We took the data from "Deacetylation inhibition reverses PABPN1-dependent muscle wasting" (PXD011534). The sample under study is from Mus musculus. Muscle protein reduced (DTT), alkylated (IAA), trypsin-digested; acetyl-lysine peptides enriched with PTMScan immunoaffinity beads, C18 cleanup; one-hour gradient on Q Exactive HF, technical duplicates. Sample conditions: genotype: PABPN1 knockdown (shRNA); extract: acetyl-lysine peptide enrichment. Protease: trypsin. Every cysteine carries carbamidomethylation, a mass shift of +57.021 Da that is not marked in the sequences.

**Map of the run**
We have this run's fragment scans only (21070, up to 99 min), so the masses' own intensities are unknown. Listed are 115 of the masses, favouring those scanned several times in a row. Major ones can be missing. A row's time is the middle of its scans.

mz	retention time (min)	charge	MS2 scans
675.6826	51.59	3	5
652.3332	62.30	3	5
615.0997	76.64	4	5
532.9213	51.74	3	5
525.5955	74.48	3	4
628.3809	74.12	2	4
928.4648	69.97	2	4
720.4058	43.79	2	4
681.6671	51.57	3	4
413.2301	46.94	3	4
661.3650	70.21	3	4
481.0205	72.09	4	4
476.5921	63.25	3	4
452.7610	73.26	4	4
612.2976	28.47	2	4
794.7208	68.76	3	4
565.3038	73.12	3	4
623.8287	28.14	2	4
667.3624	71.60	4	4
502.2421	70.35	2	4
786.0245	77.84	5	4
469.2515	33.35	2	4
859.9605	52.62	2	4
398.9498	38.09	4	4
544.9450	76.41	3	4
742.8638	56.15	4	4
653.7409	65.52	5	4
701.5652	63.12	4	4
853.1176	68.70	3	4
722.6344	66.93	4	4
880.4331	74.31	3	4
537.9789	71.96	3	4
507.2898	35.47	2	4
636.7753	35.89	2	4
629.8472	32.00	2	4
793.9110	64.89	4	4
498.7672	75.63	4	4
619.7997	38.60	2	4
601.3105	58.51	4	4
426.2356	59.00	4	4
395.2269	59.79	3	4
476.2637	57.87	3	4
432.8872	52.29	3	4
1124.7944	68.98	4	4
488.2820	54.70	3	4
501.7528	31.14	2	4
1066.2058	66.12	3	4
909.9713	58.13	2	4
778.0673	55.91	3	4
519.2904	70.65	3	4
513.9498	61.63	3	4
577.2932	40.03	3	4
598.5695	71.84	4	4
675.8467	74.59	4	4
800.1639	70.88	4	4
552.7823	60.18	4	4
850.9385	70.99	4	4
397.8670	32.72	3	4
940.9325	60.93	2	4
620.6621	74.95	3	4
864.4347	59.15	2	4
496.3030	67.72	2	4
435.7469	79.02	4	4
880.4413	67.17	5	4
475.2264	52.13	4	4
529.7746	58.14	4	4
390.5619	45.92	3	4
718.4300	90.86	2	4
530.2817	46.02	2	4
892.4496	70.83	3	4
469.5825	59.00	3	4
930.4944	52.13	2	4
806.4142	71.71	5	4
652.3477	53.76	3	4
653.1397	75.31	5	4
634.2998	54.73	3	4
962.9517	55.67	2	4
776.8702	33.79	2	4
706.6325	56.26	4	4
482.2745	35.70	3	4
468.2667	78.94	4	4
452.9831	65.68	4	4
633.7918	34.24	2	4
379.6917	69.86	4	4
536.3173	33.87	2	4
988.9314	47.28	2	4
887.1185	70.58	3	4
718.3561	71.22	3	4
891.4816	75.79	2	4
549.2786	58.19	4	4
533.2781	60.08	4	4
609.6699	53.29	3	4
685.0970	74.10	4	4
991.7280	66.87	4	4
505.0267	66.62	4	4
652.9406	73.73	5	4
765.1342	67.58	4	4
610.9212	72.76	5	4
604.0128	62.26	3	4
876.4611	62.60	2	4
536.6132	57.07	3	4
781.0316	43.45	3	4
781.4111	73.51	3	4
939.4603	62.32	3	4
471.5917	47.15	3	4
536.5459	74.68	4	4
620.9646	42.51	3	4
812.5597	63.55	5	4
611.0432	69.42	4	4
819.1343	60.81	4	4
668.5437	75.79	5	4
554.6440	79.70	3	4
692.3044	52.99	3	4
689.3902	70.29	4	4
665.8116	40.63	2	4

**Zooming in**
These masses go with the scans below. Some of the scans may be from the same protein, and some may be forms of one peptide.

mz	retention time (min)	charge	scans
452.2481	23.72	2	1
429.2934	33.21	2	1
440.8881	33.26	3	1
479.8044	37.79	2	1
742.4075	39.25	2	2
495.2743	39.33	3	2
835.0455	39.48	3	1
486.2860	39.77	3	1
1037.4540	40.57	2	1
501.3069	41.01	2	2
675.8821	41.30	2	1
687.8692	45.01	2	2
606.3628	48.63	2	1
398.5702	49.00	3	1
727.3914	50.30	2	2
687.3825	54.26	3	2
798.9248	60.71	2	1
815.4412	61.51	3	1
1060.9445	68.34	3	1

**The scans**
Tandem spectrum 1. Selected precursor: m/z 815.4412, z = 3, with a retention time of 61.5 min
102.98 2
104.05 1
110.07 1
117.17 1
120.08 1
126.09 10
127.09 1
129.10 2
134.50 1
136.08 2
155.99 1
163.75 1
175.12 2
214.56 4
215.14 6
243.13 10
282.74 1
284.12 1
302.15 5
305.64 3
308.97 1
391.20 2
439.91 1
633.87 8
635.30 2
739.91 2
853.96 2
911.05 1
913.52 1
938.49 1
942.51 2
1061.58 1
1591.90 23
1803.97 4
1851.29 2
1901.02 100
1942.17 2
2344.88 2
Peak annotations: y1 (175.12), y11++ (633.87), y13++ (739.91), y14 (1591.90), y15++ (853.96), y16 (1803.97), y17 (1901.02), b2 (243.13), y17-NH3++ (942.51), a2 (215.14), internal MK[Acetyl] (302.15), internal PPDIPD (635.30), Imm-M (104.05), Imm-K(ac)-NH3 (126.09)
Leading candidate: LEMK[Acetyl]PPDIPDSRVPIPTMPIR (prob. 90%)
Source protein: Titin (Ttn, A2ASS6)

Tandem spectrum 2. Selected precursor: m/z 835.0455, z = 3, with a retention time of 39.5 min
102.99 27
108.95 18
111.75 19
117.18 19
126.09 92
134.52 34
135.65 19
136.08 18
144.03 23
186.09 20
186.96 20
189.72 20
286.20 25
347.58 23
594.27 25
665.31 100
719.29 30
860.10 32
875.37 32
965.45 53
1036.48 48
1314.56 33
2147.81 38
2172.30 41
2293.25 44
Peak annotations: y6 (594.27), y7 (665.31), y10 (965.45), y11 (1036.48), b9 (875.37), Imm-K(ac)-NH3 (126.09), Imm-Y (136.08)
Leading candidate: ETAKADSGDYVCK[Acetyl]ASNVAGSDTSK (prob. 60%)
Source protein: Titin (Ttn, A2ASS6), if the peptide is right

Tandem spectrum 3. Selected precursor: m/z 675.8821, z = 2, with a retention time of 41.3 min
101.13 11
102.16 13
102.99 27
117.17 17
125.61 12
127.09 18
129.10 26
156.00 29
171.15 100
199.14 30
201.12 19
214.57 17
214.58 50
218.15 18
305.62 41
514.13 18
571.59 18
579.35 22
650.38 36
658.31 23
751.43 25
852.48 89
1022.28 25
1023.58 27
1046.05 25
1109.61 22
Peak annotations: y2 (218.15), y5 (579.35), y6 (650.38), y7 (751.43), y8 (852.48), b2 (199.14), y1-H2O (129.10), y2-NH3 (201.12), a2 (171.15)
Leading candidate: VVEK[Acetyl]TTATFIAK selected as M+1 (prob. 90%)
Source protein: Titin (Ttn, A2ASS6)

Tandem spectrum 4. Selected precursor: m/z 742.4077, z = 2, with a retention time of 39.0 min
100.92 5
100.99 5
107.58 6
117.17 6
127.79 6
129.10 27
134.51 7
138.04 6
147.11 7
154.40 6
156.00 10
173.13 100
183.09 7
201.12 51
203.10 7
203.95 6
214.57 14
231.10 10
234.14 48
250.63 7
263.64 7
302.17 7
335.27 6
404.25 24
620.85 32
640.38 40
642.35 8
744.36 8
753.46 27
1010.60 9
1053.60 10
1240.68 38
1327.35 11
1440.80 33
Peak annotations: y1 (147.11), y2 (234.14), y4 (404.25), y6 (640.38), y7 (753.46), b2 (201.12), b3 (302.17), y1-H2O (129.10), a2 (173.13), internal TE-CO (203.10), internal TE (231.10)
Leading candidate: TVTEEK[Acetyl]IHVAVSK selected as M+1 (prob. 98%)
Source protein: Titin (Ttn, A2ASS6)

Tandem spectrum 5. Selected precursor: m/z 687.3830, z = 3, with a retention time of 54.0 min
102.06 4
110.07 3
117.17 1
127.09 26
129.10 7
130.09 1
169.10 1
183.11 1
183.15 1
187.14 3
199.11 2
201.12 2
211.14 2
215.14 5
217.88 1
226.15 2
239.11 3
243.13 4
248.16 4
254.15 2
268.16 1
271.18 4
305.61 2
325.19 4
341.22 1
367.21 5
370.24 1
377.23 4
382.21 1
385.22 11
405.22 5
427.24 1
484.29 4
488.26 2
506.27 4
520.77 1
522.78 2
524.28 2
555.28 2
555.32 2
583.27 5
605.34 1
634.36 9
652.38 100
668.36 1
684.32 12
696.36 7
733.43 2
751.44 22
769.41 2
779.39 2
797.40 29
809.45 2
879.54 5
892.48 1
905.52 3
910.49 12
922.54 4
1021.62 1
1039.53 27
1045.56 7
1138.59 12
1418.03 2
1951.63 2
Peak annotations: y2 (248.16), y3 (385.22), y4 (484.29), y5 (555.32), y6 (652.38), y7 (751.44), b2 (199.11), b5 (555.28), b6 (684.32), b7 (797.40), b8 (910.49), b9 (1039.53), b10 (1138.59), y1-H2O (129.10), y1-NH3 (130.09), y3-H2O (367.21), y6-H2O (634.36), y7-H2O (733.43), b7-H2O (779.39), b8-H2O (892.48), a7 (769.41), internal PA (169.10), internal EI-CO (215.14), internal HT (239.11), internal EI (243.13), internal VPA (268.16), internal PVQ (325.19), internal PAVH (405.22), internal PAVHT (506.27), internal PVQEE (583.27), internal PVQEEI (696.36), Imm-E (102.06), Imm-H (110.07)
Leading candidate: TPVQEEIIEVK[Acetyl]VPAVHTK selected as M+1 (prob. 99%)
Source protein: Titin (Ttn, A2ASS6)

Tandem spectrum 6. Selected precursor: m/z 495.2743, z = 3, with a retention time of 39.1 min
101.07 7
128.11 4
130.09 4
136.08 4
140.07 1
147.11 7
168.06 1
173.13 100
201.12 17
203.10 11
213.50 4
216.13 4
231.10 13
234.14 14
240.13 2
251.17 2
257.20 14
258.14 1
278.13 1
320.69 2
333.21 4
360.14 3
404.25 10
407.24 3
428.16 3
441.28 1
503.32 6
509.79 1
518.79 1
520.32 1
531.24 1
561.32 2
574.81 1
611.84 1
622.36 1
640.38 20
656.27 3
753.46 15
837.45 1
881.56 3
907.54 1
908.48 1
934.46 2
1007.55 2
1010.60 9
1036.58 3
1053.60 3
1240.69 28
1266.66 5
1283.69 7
Peak annotations: no ion series assigned
Leading candidate: unidentified

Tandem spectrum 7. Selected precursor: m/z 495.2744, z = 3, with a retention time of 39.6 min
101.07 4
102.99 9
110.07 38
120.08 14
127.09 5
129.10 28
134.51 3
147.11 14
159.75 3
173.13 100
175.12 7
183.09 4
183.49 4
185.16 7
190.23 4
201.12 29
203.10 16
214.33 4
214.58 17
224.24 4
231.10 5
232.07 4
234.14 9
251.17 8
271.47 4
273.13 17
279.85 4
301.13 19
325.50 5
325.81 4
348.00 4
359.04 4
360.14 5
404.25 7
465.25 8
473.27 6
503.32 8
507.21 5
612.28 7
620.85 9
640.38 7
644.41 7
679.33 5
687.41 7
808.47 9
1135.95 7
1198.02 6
Peak annotations: y1 (147.11), y2 (234.14), y4 (404.25), y5 (503.32), y6 (640.38), b2 (201.12), y1-H2O (129.10), a2 (173.13), internal TE-CO (203.10), internal TE (231.10), internal TEE (360.14), Imm-H (110.07)
Leading candidate: TVTEEK[Acetyl]IHVAVSK selected as M+1 (prob. 99%)
Source protein: Titin (Ttn, A2ASS6)

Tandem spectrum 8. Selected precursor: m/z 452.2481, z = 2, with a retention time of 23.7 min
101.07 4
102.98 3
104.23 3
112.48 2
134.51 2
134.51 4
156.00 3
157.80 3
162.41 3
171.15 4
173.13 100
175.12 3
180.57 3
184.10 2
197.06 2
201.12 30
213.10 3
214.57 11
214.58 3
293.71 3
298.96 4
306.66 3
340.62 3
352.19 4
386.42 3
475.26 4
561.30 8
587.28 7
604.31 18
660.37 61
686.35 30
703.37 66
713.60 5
Peak annotations: y1 (175.12), y3 (475.26), y4 (604.31), y5 (703.37), y5++ (352.19), b2 (201.12), y4-NH3 (587.28), y5-NH3 (686.35), a2 (173.13)
Leading candidate: TVVEEK[Carbamyl]R (prob. 85%)
Source protein: Titin (Ttn, A2ASS6)

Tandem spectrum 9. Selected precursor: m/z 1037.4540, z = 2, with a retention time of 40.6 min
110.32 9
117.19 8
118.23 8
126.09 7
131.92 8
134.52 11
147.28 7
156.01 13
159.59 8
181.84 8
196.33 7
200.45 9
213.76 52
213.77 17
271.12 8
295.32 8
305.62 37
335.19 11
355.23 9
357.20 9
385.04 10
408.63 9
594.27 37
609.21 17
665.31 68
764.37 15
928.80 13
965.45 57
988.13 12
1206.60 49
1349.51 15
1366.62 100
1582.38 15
Peak annotations: y3 (335.19), y6 (594.27), y7 (665.31), y8 (764.37), y10 (965.45), y12 (1206.60), y13 (1366.62), b6 (609.21), Imm-K(ac)-NH3 (126.09)
Leading candidate: ADSGDYVCK[Acetyl]ASNVAGSDTSK (prob. 90%)
Source protein: Titin (Ttn, A2ASS6)

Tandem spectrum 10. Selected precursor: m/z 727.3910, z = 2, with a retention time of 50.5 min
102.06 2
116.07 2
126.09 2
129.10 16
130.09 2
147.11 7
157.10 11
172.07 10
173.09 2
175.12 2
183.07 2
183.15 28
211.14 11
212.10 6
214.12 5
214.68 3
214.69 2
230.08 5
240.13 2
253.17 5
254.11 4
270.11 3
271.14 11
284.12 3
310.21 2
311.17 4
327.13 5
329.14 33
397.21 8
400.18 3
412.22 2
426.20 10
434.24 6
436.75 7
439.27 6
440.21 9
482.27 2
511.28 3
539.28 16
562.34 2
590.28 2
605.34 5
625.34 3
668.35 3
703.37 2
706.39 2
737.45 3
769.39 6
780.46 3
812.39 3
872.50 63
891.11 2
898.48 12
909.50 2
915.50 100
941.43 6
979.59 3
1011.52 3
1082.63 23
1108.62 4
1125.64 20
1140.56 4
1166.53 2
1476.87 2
Peak annotations: y1 (147.11), y3 (434.24), y4 (605.34), y7 (915.50), y9 (1125.64), b2 (157.10), b3 (214.12), b4 (329.14), b5 (426.20), b6 (539.28), y1-NH3 (130.09), y7-NH3 (898.48), y9-NH3 (1108.62), a2 (129.10), a6 (511.28), internal PI-CO (183.15), internal PI (211.14), internal PN (212.10), internal GGD (230.08), internal GDP (270.11), internal PNV (311.17), internal GGDP (327.13), internal PNVK[Carbamyl] (482.27), internal PNVK[Carbamyl]W (668.35), internal PNVK[Carbamyl]WT (769.39)
Leading candidate: VGGDPIPNVK[Carbamyl]WTK (prob. 90%)
Source protein: Titin (Ttn, A2ASS6)

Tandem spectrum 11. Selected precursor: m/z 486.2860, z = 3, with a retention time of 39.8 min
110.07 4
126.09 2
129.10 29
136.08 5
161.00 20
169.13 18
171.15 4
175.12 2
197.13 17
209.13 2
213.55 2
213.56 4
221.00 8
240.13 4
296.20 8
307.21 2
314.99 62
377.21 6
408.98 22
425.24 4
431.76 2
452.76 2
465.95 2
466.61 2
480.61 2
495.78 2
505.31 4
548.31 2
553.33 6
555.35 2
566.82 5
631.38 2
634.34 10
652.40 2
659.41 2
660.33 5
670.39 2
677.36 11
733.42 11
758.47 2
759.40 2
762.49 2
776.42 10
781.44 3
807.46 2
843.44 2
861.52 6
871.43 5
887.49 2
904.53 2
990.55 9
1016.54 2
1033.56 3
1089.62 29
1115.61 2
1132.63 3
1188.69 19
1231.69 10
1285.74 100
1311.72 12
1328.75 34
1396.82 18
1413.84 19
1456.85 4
Peak annotations: y1 (175.12), y3 (377.21), y4 (548.31), y5 (677.36), y6 (776.42), y7 (904.53), y7++ (452.76), y8 (1033.56), y9 (1132.63), y9++ (566.82), y10 (1231.69), y11 (1328.75), b5 (553.33), y5-NH3 (660.33), y6-NH3 (759.40), y7-NH3 (887.49), y8-NH3 (1016.54), y9-NH3 (1115.61), y11-NH3 (1311.72), b2-NH3 (209.13), b3-H2O (307.21), b7-H2O (762.49), prec-NH3+++ (480.61), prec (1456.85), internal PVV (296.20), internal PVVE (425.24), internal PVVEKV (652.40)
Leading candidate: KPVVEKVEK[Carbamyl]TTR (prob. 85%)
Source protein: Titin (Ttn, A2ASS6)

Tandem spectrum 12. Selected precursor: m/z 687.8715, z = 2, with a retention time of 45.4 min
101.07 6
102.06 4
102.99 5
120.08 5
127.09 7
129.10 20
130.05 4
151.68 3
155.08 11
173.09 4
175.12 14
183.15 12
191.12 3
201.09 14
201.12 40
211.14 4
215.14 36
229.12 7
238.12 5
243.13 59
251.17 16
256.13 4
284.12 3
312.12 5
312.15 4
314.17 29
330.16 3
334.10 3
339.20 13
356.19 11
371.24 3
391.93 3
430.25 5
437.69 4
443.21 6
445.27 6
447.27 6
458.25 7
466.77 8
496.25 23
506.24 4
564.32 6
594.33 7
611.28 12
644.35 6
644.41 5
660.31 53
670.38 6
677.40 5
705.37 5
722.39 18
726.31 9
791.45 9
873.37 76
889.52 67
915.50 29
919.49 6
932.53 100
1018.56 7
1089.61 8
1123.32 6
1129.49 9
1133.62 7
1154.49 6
Peak annotations: y1 (175.12), y3 (447.27), y4 (594.33), y5 (722.39), y7 (932.53), y7++ (466.77), b2 (243.13), b3 (314.17), b4 (443.21), y5-NH3 (705.37), y7-NH3 (915.50), y7-NH3++ (458.25), a2 (215.14), internal PIQ (339.20), Imm-Q (101.07), Imm-E (102.06), Imm-F (120.08)
Leading candidate: IEAEPIQFTK[Carbamyl]R (prob. 90%)
Source protein: Titin (Ttn, A2ASS6)

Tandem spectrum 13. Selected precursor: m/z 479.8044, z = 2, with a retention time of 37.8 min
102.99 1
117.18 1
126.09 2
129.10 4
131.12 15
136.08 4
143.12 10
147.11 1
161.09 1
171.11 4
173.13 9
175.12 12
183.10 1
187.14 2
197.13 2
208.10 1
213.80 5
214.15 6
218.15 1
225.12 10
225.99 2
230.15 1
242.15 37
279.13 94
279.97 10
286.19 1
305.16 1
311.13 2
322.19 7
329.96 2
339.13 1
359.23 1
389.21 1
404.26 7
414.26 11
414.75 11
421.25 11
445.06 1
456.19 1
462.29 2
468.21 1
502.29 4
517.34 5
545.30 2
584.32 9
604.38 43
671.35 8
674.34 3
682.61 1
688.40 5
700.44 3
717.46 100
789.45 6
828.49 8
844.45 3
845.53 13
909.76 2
Peak annotations: y1 (175.12), y3 (404.26), y4 (517.34), y5 (604.38), y6 (717.46), y6++ (359.23), y7 (845.53), b2 (242.15), y2-NH3 (286.19), y6-NH3 (700.44), y7-NH3 (828.49), y7-H2O++ (414.26), y7-NH3++ (414.75), b2-NH3 (225.12), a2 (214.15), internal TK (230.15)
Leading candidate: IQISITKR (prob. 99%)
Source protein: Titin (Ttn, A2ASS6)

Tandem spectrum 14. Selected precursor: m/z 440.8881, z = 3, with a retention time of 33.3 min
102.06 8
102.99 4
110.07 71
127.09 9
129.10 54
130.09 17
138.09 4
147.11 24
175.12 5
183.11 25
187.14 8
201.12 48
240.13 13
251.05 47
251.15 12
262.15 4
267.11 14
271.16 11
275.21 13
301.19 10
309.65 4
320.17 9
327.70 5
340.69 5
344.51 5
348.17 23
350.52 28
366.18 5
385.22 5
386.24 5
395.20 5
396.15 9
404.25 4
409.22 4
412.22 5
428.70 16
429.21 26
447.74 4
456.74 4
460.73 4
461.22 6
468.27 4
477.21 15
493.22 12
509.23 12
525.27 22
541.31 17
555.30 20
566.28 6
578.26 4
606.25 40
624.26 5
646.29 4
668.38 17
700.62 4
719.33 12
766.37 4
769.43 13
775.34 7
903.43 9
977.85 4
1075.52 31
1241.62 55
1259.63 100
Peak annotations: y1 (147.11), b3 (366.18), b5 (624.26), y1-H2O (129.10), y1-NH3 (130.09), b3-H2O (348.17), b4-H2O (477.21), b5-H2O (606.25), b6-H2O (719.33), b7-H2O++ (428.70), b8-H2O++ (493.22), a1 (102.06), a2 (201.12), internal HEE (396.15), internal HEEL (509.23), Imm-H (110.07)
Leading candidate: EVHEELHEK[Acetyl]K selected as M+1 (prob. 35%)
Source protein: Titin (Ttn, A2ASS6), if the peptide is right

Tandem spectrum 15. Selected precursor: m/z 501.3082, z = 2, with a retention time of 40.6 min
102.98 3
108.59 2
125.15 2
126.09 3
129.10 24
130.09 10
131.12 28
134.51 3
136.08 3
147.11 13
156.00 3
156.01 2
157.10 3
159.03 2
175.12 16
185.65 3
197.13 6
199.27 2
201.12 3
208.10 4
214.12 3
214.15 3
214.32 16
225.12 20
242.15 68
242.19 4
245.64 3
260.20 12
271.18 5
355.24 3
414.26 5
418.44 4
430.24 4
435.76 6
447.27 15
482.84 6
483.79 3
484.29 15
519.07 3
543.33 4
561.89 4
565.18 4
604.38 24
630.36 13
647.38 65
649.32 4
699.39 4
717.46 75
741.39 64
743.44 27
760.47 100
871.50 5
Relative to scan 13, the neutral mass is about 43.01 Da heavier. Shared peaks include that scan's b2 and y1. Moved by the same mass: scan 13's y3 to 447.27, y5 to 647.38, y6 to 760.47.
Peak annotations: y1 (175.12), y3 (447.27), y5 (647.38), y6 (760.47), b2 (242.15), b3 (355.24), y3-NH3 (430.24), y5-NH3 (630.36), y6-NH3 (743.44), y7-NH3 (871.50), y7-H2O++ (435.76), b2-NH3 (225.12), a2 (214.15), internal IS (201.12)
Leading candidate: IQISITK[Carbamyl]R (prob. 90%)
Source protein: Titin (Ttn, A2ASS6)

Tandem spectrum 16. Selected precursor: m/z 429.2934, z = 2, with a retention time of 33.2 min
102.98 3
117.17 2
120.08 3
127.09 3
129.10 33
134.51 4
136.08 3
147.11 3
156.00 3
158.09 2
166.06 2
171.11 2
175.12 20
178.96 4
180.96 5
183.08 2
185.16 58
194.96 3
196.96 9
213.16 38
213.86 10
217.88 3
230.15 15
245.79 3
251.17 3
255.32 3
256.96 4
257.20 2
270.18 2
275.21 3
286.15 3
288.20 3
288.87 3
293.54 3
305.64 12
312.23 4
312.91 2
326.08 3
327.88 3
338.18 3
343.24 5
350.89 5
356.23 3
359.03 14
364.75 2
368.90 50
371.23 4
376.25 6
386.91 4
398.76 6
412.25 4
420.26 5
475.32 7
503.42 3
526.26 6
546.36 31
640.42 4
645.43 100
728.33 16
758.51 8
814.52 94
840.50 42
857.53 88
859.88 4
Peak annotations: y1 (147.11), y2 (275.21), y3 (376.25), y4 (475.32), y5 (546.36), y6 (645.43), y7 (758.51), b2 (213.16), b3 (312.23), y1-H2O (129.10), y2-H2O (257.20), a2 (185.16), internal VAV (270.18), internal VAVT (371.23)
Leading candidate: VLVAVTKK (prob. 99%)
Source protein: Titin (Ttn, A2ASS6)

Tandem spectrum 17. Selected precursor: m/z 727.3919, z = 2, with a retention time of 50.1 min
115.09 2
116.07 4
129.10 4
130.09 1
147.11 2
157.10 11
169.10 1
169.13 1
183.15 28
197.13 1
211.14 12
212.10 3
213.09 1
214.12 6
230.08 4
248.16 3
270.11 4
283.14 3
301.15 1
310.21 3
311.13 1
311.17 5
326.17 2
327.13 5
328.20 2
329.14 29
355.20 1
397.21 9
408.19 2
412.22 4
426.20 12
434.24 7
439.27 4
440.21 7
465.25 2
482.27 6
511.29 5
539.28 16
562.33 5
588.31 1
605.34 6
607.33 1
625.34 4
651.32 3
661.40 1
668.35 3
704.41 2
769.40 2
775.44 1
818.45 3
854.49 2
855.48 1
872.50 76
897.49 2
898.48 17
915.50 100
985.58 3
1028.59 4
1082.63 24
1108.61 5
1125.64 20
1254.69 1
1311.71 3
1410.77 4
The same precursor as scan 10 and at about the same time. The peaks in common include that scan's b4, b5, b6, y1, y3, y4, y7 and y9.
Peak annotations: y1 (147.11), y2 (248.16), y3 (434.24), y4 (605.34), y5 (704.41), y6 (818.45), y7 (915.50), y8 (1028.59), y9 (1125.64), b2 (157.10), b3 (214.12), b4 (329.14), b5 (426.20), b6 (539.28), y1-NH3 (130.09), y4-NH3 (588.31), y7-H2O (897.49), y7-NH3 (898.48), y9-NH3 (1108.61), b4-H2O (311.13), b5-H2O (408.19), a2 (129.10), a4 (301.15), a6 (511.29), internal PI-CO (183.15), internal PI (211.14), internal PN (212.10), internal DP (213.09), internal GGD (230.08), internal GDP (270.11), internal PNV (311.17), internal DPI (326.17), internal GGDP (327.13), internal PNVK[Carbamyl] (482.27), internal PNVK[Carbamyl]W (668.35), internal PNVK[Carbamyl]WT (769.40)
Leading candidate: VGGDPIPNVK[Carbamyl]WTK (prob. 90%)
Source protein: Titin (Ttn, A2ASS6)

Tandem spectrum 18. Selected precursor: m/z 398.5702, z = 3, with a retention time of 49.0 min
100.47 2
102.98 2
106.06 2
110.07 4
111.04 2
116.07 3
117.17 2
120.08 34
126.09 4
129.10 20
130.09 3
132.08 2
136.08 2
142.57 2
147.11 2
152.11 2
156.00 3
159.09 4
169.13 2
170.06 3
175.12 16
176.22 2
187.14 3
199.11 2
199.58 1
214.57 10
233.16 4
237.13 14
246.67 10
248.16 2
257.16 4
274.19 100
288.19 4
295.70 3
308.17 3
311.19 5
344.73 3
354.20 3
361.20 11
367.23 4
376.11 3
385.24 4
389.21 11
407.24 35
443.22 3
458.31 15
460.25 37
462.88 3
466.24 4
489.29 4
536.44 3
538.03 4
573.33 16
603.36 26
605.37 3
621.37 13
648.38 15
Peak annotations: y1 (175.12), y2 (274.19), y3 (389.21), y4 (460.25), y5 (573.33), b2 (237.13), b3 (407.24), b5 (621.37), b5++ (311.19), y2-NH3 (257.16), y4-NH3 (443.22), b5-H2O (603.36), internal HK[Acetyl] (308.17), internal K[Acetyl]LT-H2O (367.23), internal K[Acetyl]LT (385.24), Imm-H (110.07), Imm-K(ac)-NH3 (126.09)
Leading candidate: VHK[Acetyl]LTIADVR (prob. 99%)
Source protein: Titin (Ttn, A2ASS6)

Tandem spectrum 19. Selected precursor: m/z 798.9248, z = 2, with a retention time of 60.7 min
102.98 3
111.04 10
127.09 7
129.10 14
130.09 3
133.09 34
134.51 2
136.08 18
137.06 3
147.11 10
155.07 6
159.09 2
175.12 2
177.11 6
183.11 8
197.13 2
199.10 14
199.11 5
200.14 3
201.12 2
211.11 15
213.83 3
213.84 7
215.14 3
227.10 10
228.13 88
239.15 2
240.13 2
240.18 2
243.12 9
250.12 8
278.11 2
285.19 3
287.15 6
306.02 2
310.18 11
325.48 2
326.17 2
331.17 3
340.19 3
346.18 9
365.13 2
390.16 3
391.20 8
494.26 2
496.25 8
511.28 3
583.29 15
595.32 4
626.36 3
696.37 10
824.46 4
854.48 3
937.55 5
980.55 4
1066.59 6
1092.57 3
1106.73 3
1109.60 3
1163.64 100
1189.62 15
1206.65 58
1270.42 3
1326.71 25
Peak annotations: y1 (147.11), y2 (310.18), y3 (496.25), y4 (583.29), y5 (696.37), y7 (980.55), y8 (1109.60), y9 (1206.65), b2 (228.13), b3 (391.20), y1-H2O (129.10), y1-NH3 (130.09), y8-NH3 (1092.57), y9-NH3 (1189.62), y9-NH3++ (595.32), b2-NH3 (211.11), a2 (200.14), internal LS-H2O (183.11), internal PE-CO (199.11), internal LS (201.12), internal PE (227.10), internal NY-CO (250.12), internal NY (278.11), internal IK[Carbamyl] (285.19), internal PEI (340.19), internal YPE (390.16), internal PEIK[Carbamyl] (511.28), Imm-Y (136.08), Imm-W (159.09)
Leading candidate: INYPEIK[Carbamyl]LSWYK (prob. 65%)
Source protein: Titin (Ttn, A2ASS6), if the peptide is right

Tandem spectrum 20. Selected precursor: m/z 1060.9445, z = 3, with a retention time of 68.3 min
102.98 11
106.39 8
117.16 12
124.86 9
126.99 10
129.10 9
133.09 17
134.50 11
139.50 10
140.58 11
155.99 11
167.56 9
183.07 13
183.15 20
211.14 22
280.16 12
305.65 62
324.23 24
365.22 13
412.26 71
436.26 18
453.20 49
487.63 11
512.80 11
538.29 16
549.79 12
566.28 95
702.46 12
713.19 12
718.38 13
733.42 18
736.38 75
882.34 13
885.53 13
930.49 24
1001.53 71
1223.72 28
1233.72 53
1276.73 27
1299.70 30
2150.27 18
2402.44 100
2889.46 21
Peak annotations: y4 (412.26), b4 (365.22), b7 (736.38), b9 (930.49), b10 (1001.53), y1-H2O (129.10), internal IPL (324.23), internal PPAVA (436.26), internal PPEE (453.20), internal PPEEI (566.28)
Leading candidate: AVPPEEIPPAVAPSIPLLLPLPEEK[Acetyl]KPPAK selected as M+1 (prob. 30%); alternatively AVPPEEIPPAVAPSIPLLLPLPEEKK[Acetyl]PPAK selected as M+1 (prob. 25%)
The peaks do not settle the modification site.
Source protein: Titin (Ttn, A2ASS6), if the peptide is right

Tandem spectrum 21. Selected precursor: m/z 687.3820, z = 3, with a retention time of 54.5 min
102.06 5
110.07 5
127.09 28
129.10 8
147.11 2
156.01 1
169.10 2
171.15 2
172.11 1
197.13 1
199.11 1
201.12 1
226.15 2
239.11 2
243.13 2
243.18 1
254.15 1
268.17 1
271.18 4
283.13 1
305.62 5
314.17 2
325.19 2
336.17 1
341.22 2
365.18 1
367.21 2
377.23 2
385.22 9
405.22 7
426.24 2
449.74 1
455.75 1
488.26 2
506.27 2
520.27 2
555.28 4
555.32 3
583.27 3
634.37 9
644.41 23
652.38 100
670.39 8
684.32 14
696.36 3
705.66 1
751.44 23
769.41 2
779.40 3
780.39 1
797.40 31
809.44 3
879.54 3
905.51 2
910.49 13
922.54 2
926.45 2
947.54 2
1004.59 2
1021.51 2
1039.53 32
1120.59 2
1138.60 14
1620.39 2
Peak annotations: y1 (147.11), y3 (385.22), y5 (555.32), y6 (652.38), y7 (751.44), b2 (199.11), b4 (426.24), b5 (555.28), b6 (684.32), b7 (797.40), b8 (910.49), b9 (1039.53), b10 (1138.60), y1-H2O (129.10), y3-H2O (367.21), y6-H2O (634.37), b7-H2O (779.40), b9-H2O (1021.51), b10-H2O (1120.59), a7 (769.41), internal PA (169.10), internal PV (197.13), internal HT (239.11), internal EI (243.13), internal VPA (268.17), internal PVQ (325.19), internal PAVH (405.22), internal PAVHT (506.27), internal PVQEE (583.27), internal PVQEEI (696.36), Imm-E (102.06), Imm-H (110.07)
Leading candidate: TPVQEEIIEVK[Acetyl]VPAVHTK selected as M+1 (prob. 98%)
Source protein: Titin (Ttn, A2ASS6)

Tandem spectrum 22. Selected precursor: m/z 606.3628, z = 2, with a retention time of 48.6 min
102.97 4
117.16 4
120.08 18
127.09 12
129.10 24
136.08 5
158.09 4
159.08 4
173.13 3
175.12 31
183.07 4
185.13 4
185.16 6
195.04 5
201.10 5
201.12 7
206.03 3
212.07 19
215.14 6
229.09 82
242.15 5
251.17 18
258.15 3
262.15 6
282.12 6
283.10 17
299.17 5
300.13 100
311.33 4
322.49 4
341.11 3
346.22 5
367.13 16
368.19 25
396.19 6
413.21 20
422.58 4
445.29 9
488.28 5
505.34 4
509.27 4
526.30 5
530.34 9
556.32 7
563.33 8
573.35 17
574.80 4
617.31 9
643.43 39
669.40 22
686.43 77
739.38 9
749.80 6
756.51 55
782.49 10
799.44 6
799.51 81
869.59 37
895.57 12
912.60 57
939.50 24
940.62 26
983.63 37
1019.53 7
Peak annotations: y1 (175.12), y2 (346.22), y3 (445.29), y4 (573.35), y5 (686.43), y6 (799.51), y7 (912.60), y8 (983.63), b2 (229.09), b3 (300.13), b4 (413.21), b5 (526.30), y1-NH3 (158.09), y4-NH3 (556.32), y5-NH3 (669.40), y6-NH3 (782.49), y7-NH3 (895.57), b2-NH3 (212.07), b3-H2O (282.12), b3-NH3 (283.10), b4-NH3 (396.19), b5-NH3 (509.27), a2 (201.10), internal AL (185.13), internal LQ (242.15), internal NAL (299.17)
Leading candidate: NNALLLQVK[Carbamyl]R (prob. 90%)
Source protein: Titin (Ttn, A2ASS6)

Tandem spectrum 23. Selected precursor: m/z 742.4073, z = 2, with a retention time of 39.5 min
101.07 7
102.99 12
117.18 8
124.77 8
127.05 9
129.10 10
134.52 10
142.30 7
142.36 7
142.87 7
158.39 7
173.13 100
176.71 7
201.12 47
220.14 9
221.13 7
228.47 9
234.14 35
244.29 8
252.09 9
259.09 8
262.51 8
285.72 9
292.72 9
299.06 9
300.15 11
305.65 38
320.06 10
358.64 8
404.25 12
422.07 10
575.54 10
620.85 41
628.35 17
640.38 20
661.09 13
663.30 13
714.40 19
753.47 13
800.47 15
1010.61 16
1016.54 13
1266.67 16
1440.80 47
Peak annotations: y2 (234.14), y4 (404.25), y6 (640.38), y7 (753.47), b2 (201.12), y1-H2O (129.10), a2 (173.13)
Leading candidate: TVTEEK[Acetyl]IHVAVSK selected as M+1 (prob. 60%)
Source protein: Titin (Ttn, A2ASS6), if the peptide is right

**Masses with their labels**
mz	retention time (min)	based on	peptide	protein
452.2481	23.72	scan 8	TVVEEK[Carbamyl]R	Ttn
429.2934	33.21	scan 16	VLVAVTKK	Ttn
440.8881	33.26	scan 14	EVHEELHEK[Acetyl]K selected as M+1 (only a guess)	Ttn, if the peptide is right
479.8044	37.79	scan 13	IQISITKR	Ttn
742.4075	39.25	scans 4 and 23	TVTEEK[Acetyl]IHVAVSK selected as M+1	Ttn
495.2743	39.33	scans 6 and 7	TVTEEK[Acetyl]IHVAVSK selected as M+1	Ttn
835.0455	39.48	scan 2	ETAKADSGDYVCK[Acetyl]ASNVAGSDTSK (uncertain)	Ttn, if the peptide is right
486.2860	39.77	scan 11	KPVVEKVEK[Carbamyl]TTR	Ttn
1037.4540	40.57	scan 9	ADSGDYVCK[Acetyl]ASNVAGSDTSK	Ttn
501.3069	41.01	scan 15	IQISITK[Carbamyl]R	Ttn
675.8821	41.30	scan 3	VVEK[Acetyl]TTATFIAK selected as M+1	Ttn
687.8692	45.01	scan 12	IEAEPIQFTK[Carbamyl]R	Ttn
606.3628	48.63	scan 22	NNALLLQVK[Carbamyl]R	Ttn
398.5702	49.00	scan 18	VHK[Acetyl]LTIADVR	Ttn
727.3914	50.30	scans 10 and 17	VGGDPIPNVK[Carbamyl]WTK	Ttn
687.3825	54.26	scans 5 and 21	TPVQEEIIEVK[Acetyl]VPAVHTK selected as M+1	Ttn
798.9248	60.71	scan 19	INYPEIK[Carbamyl]LSWYK (uncertain)	Ttn, if the peptide is right
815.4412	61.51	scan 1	LEMK[Acetyl]PPDIPDSRVPIPTMPIR	Ttn
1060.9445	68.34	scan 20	AVPPEEIPPAVAPSIPLLLPLPEEK[Acetyl]KPPAK selected as M+1 (only a guess)	Ttn, if the peptide is right

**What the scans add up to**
- Scans 1, 3, 4, 5, 7, 8, 9, 10, 11, 12, 13, 15, 16, 17, 18, 21 and 22: 13 peptides of Titin (Ttn, A2ASS6). These scans cover residues 9190-9199, 9299-9318, 9353-9377, 9686-9695, 9717-9727, 9818-9838, 10069-10080, 10107-10124, 10154-10166, 10343-10349, 10522-10529 and 10724-10731 of its 35213 residues. Scans 2, 14, 19, 20 and 23 may belong here too.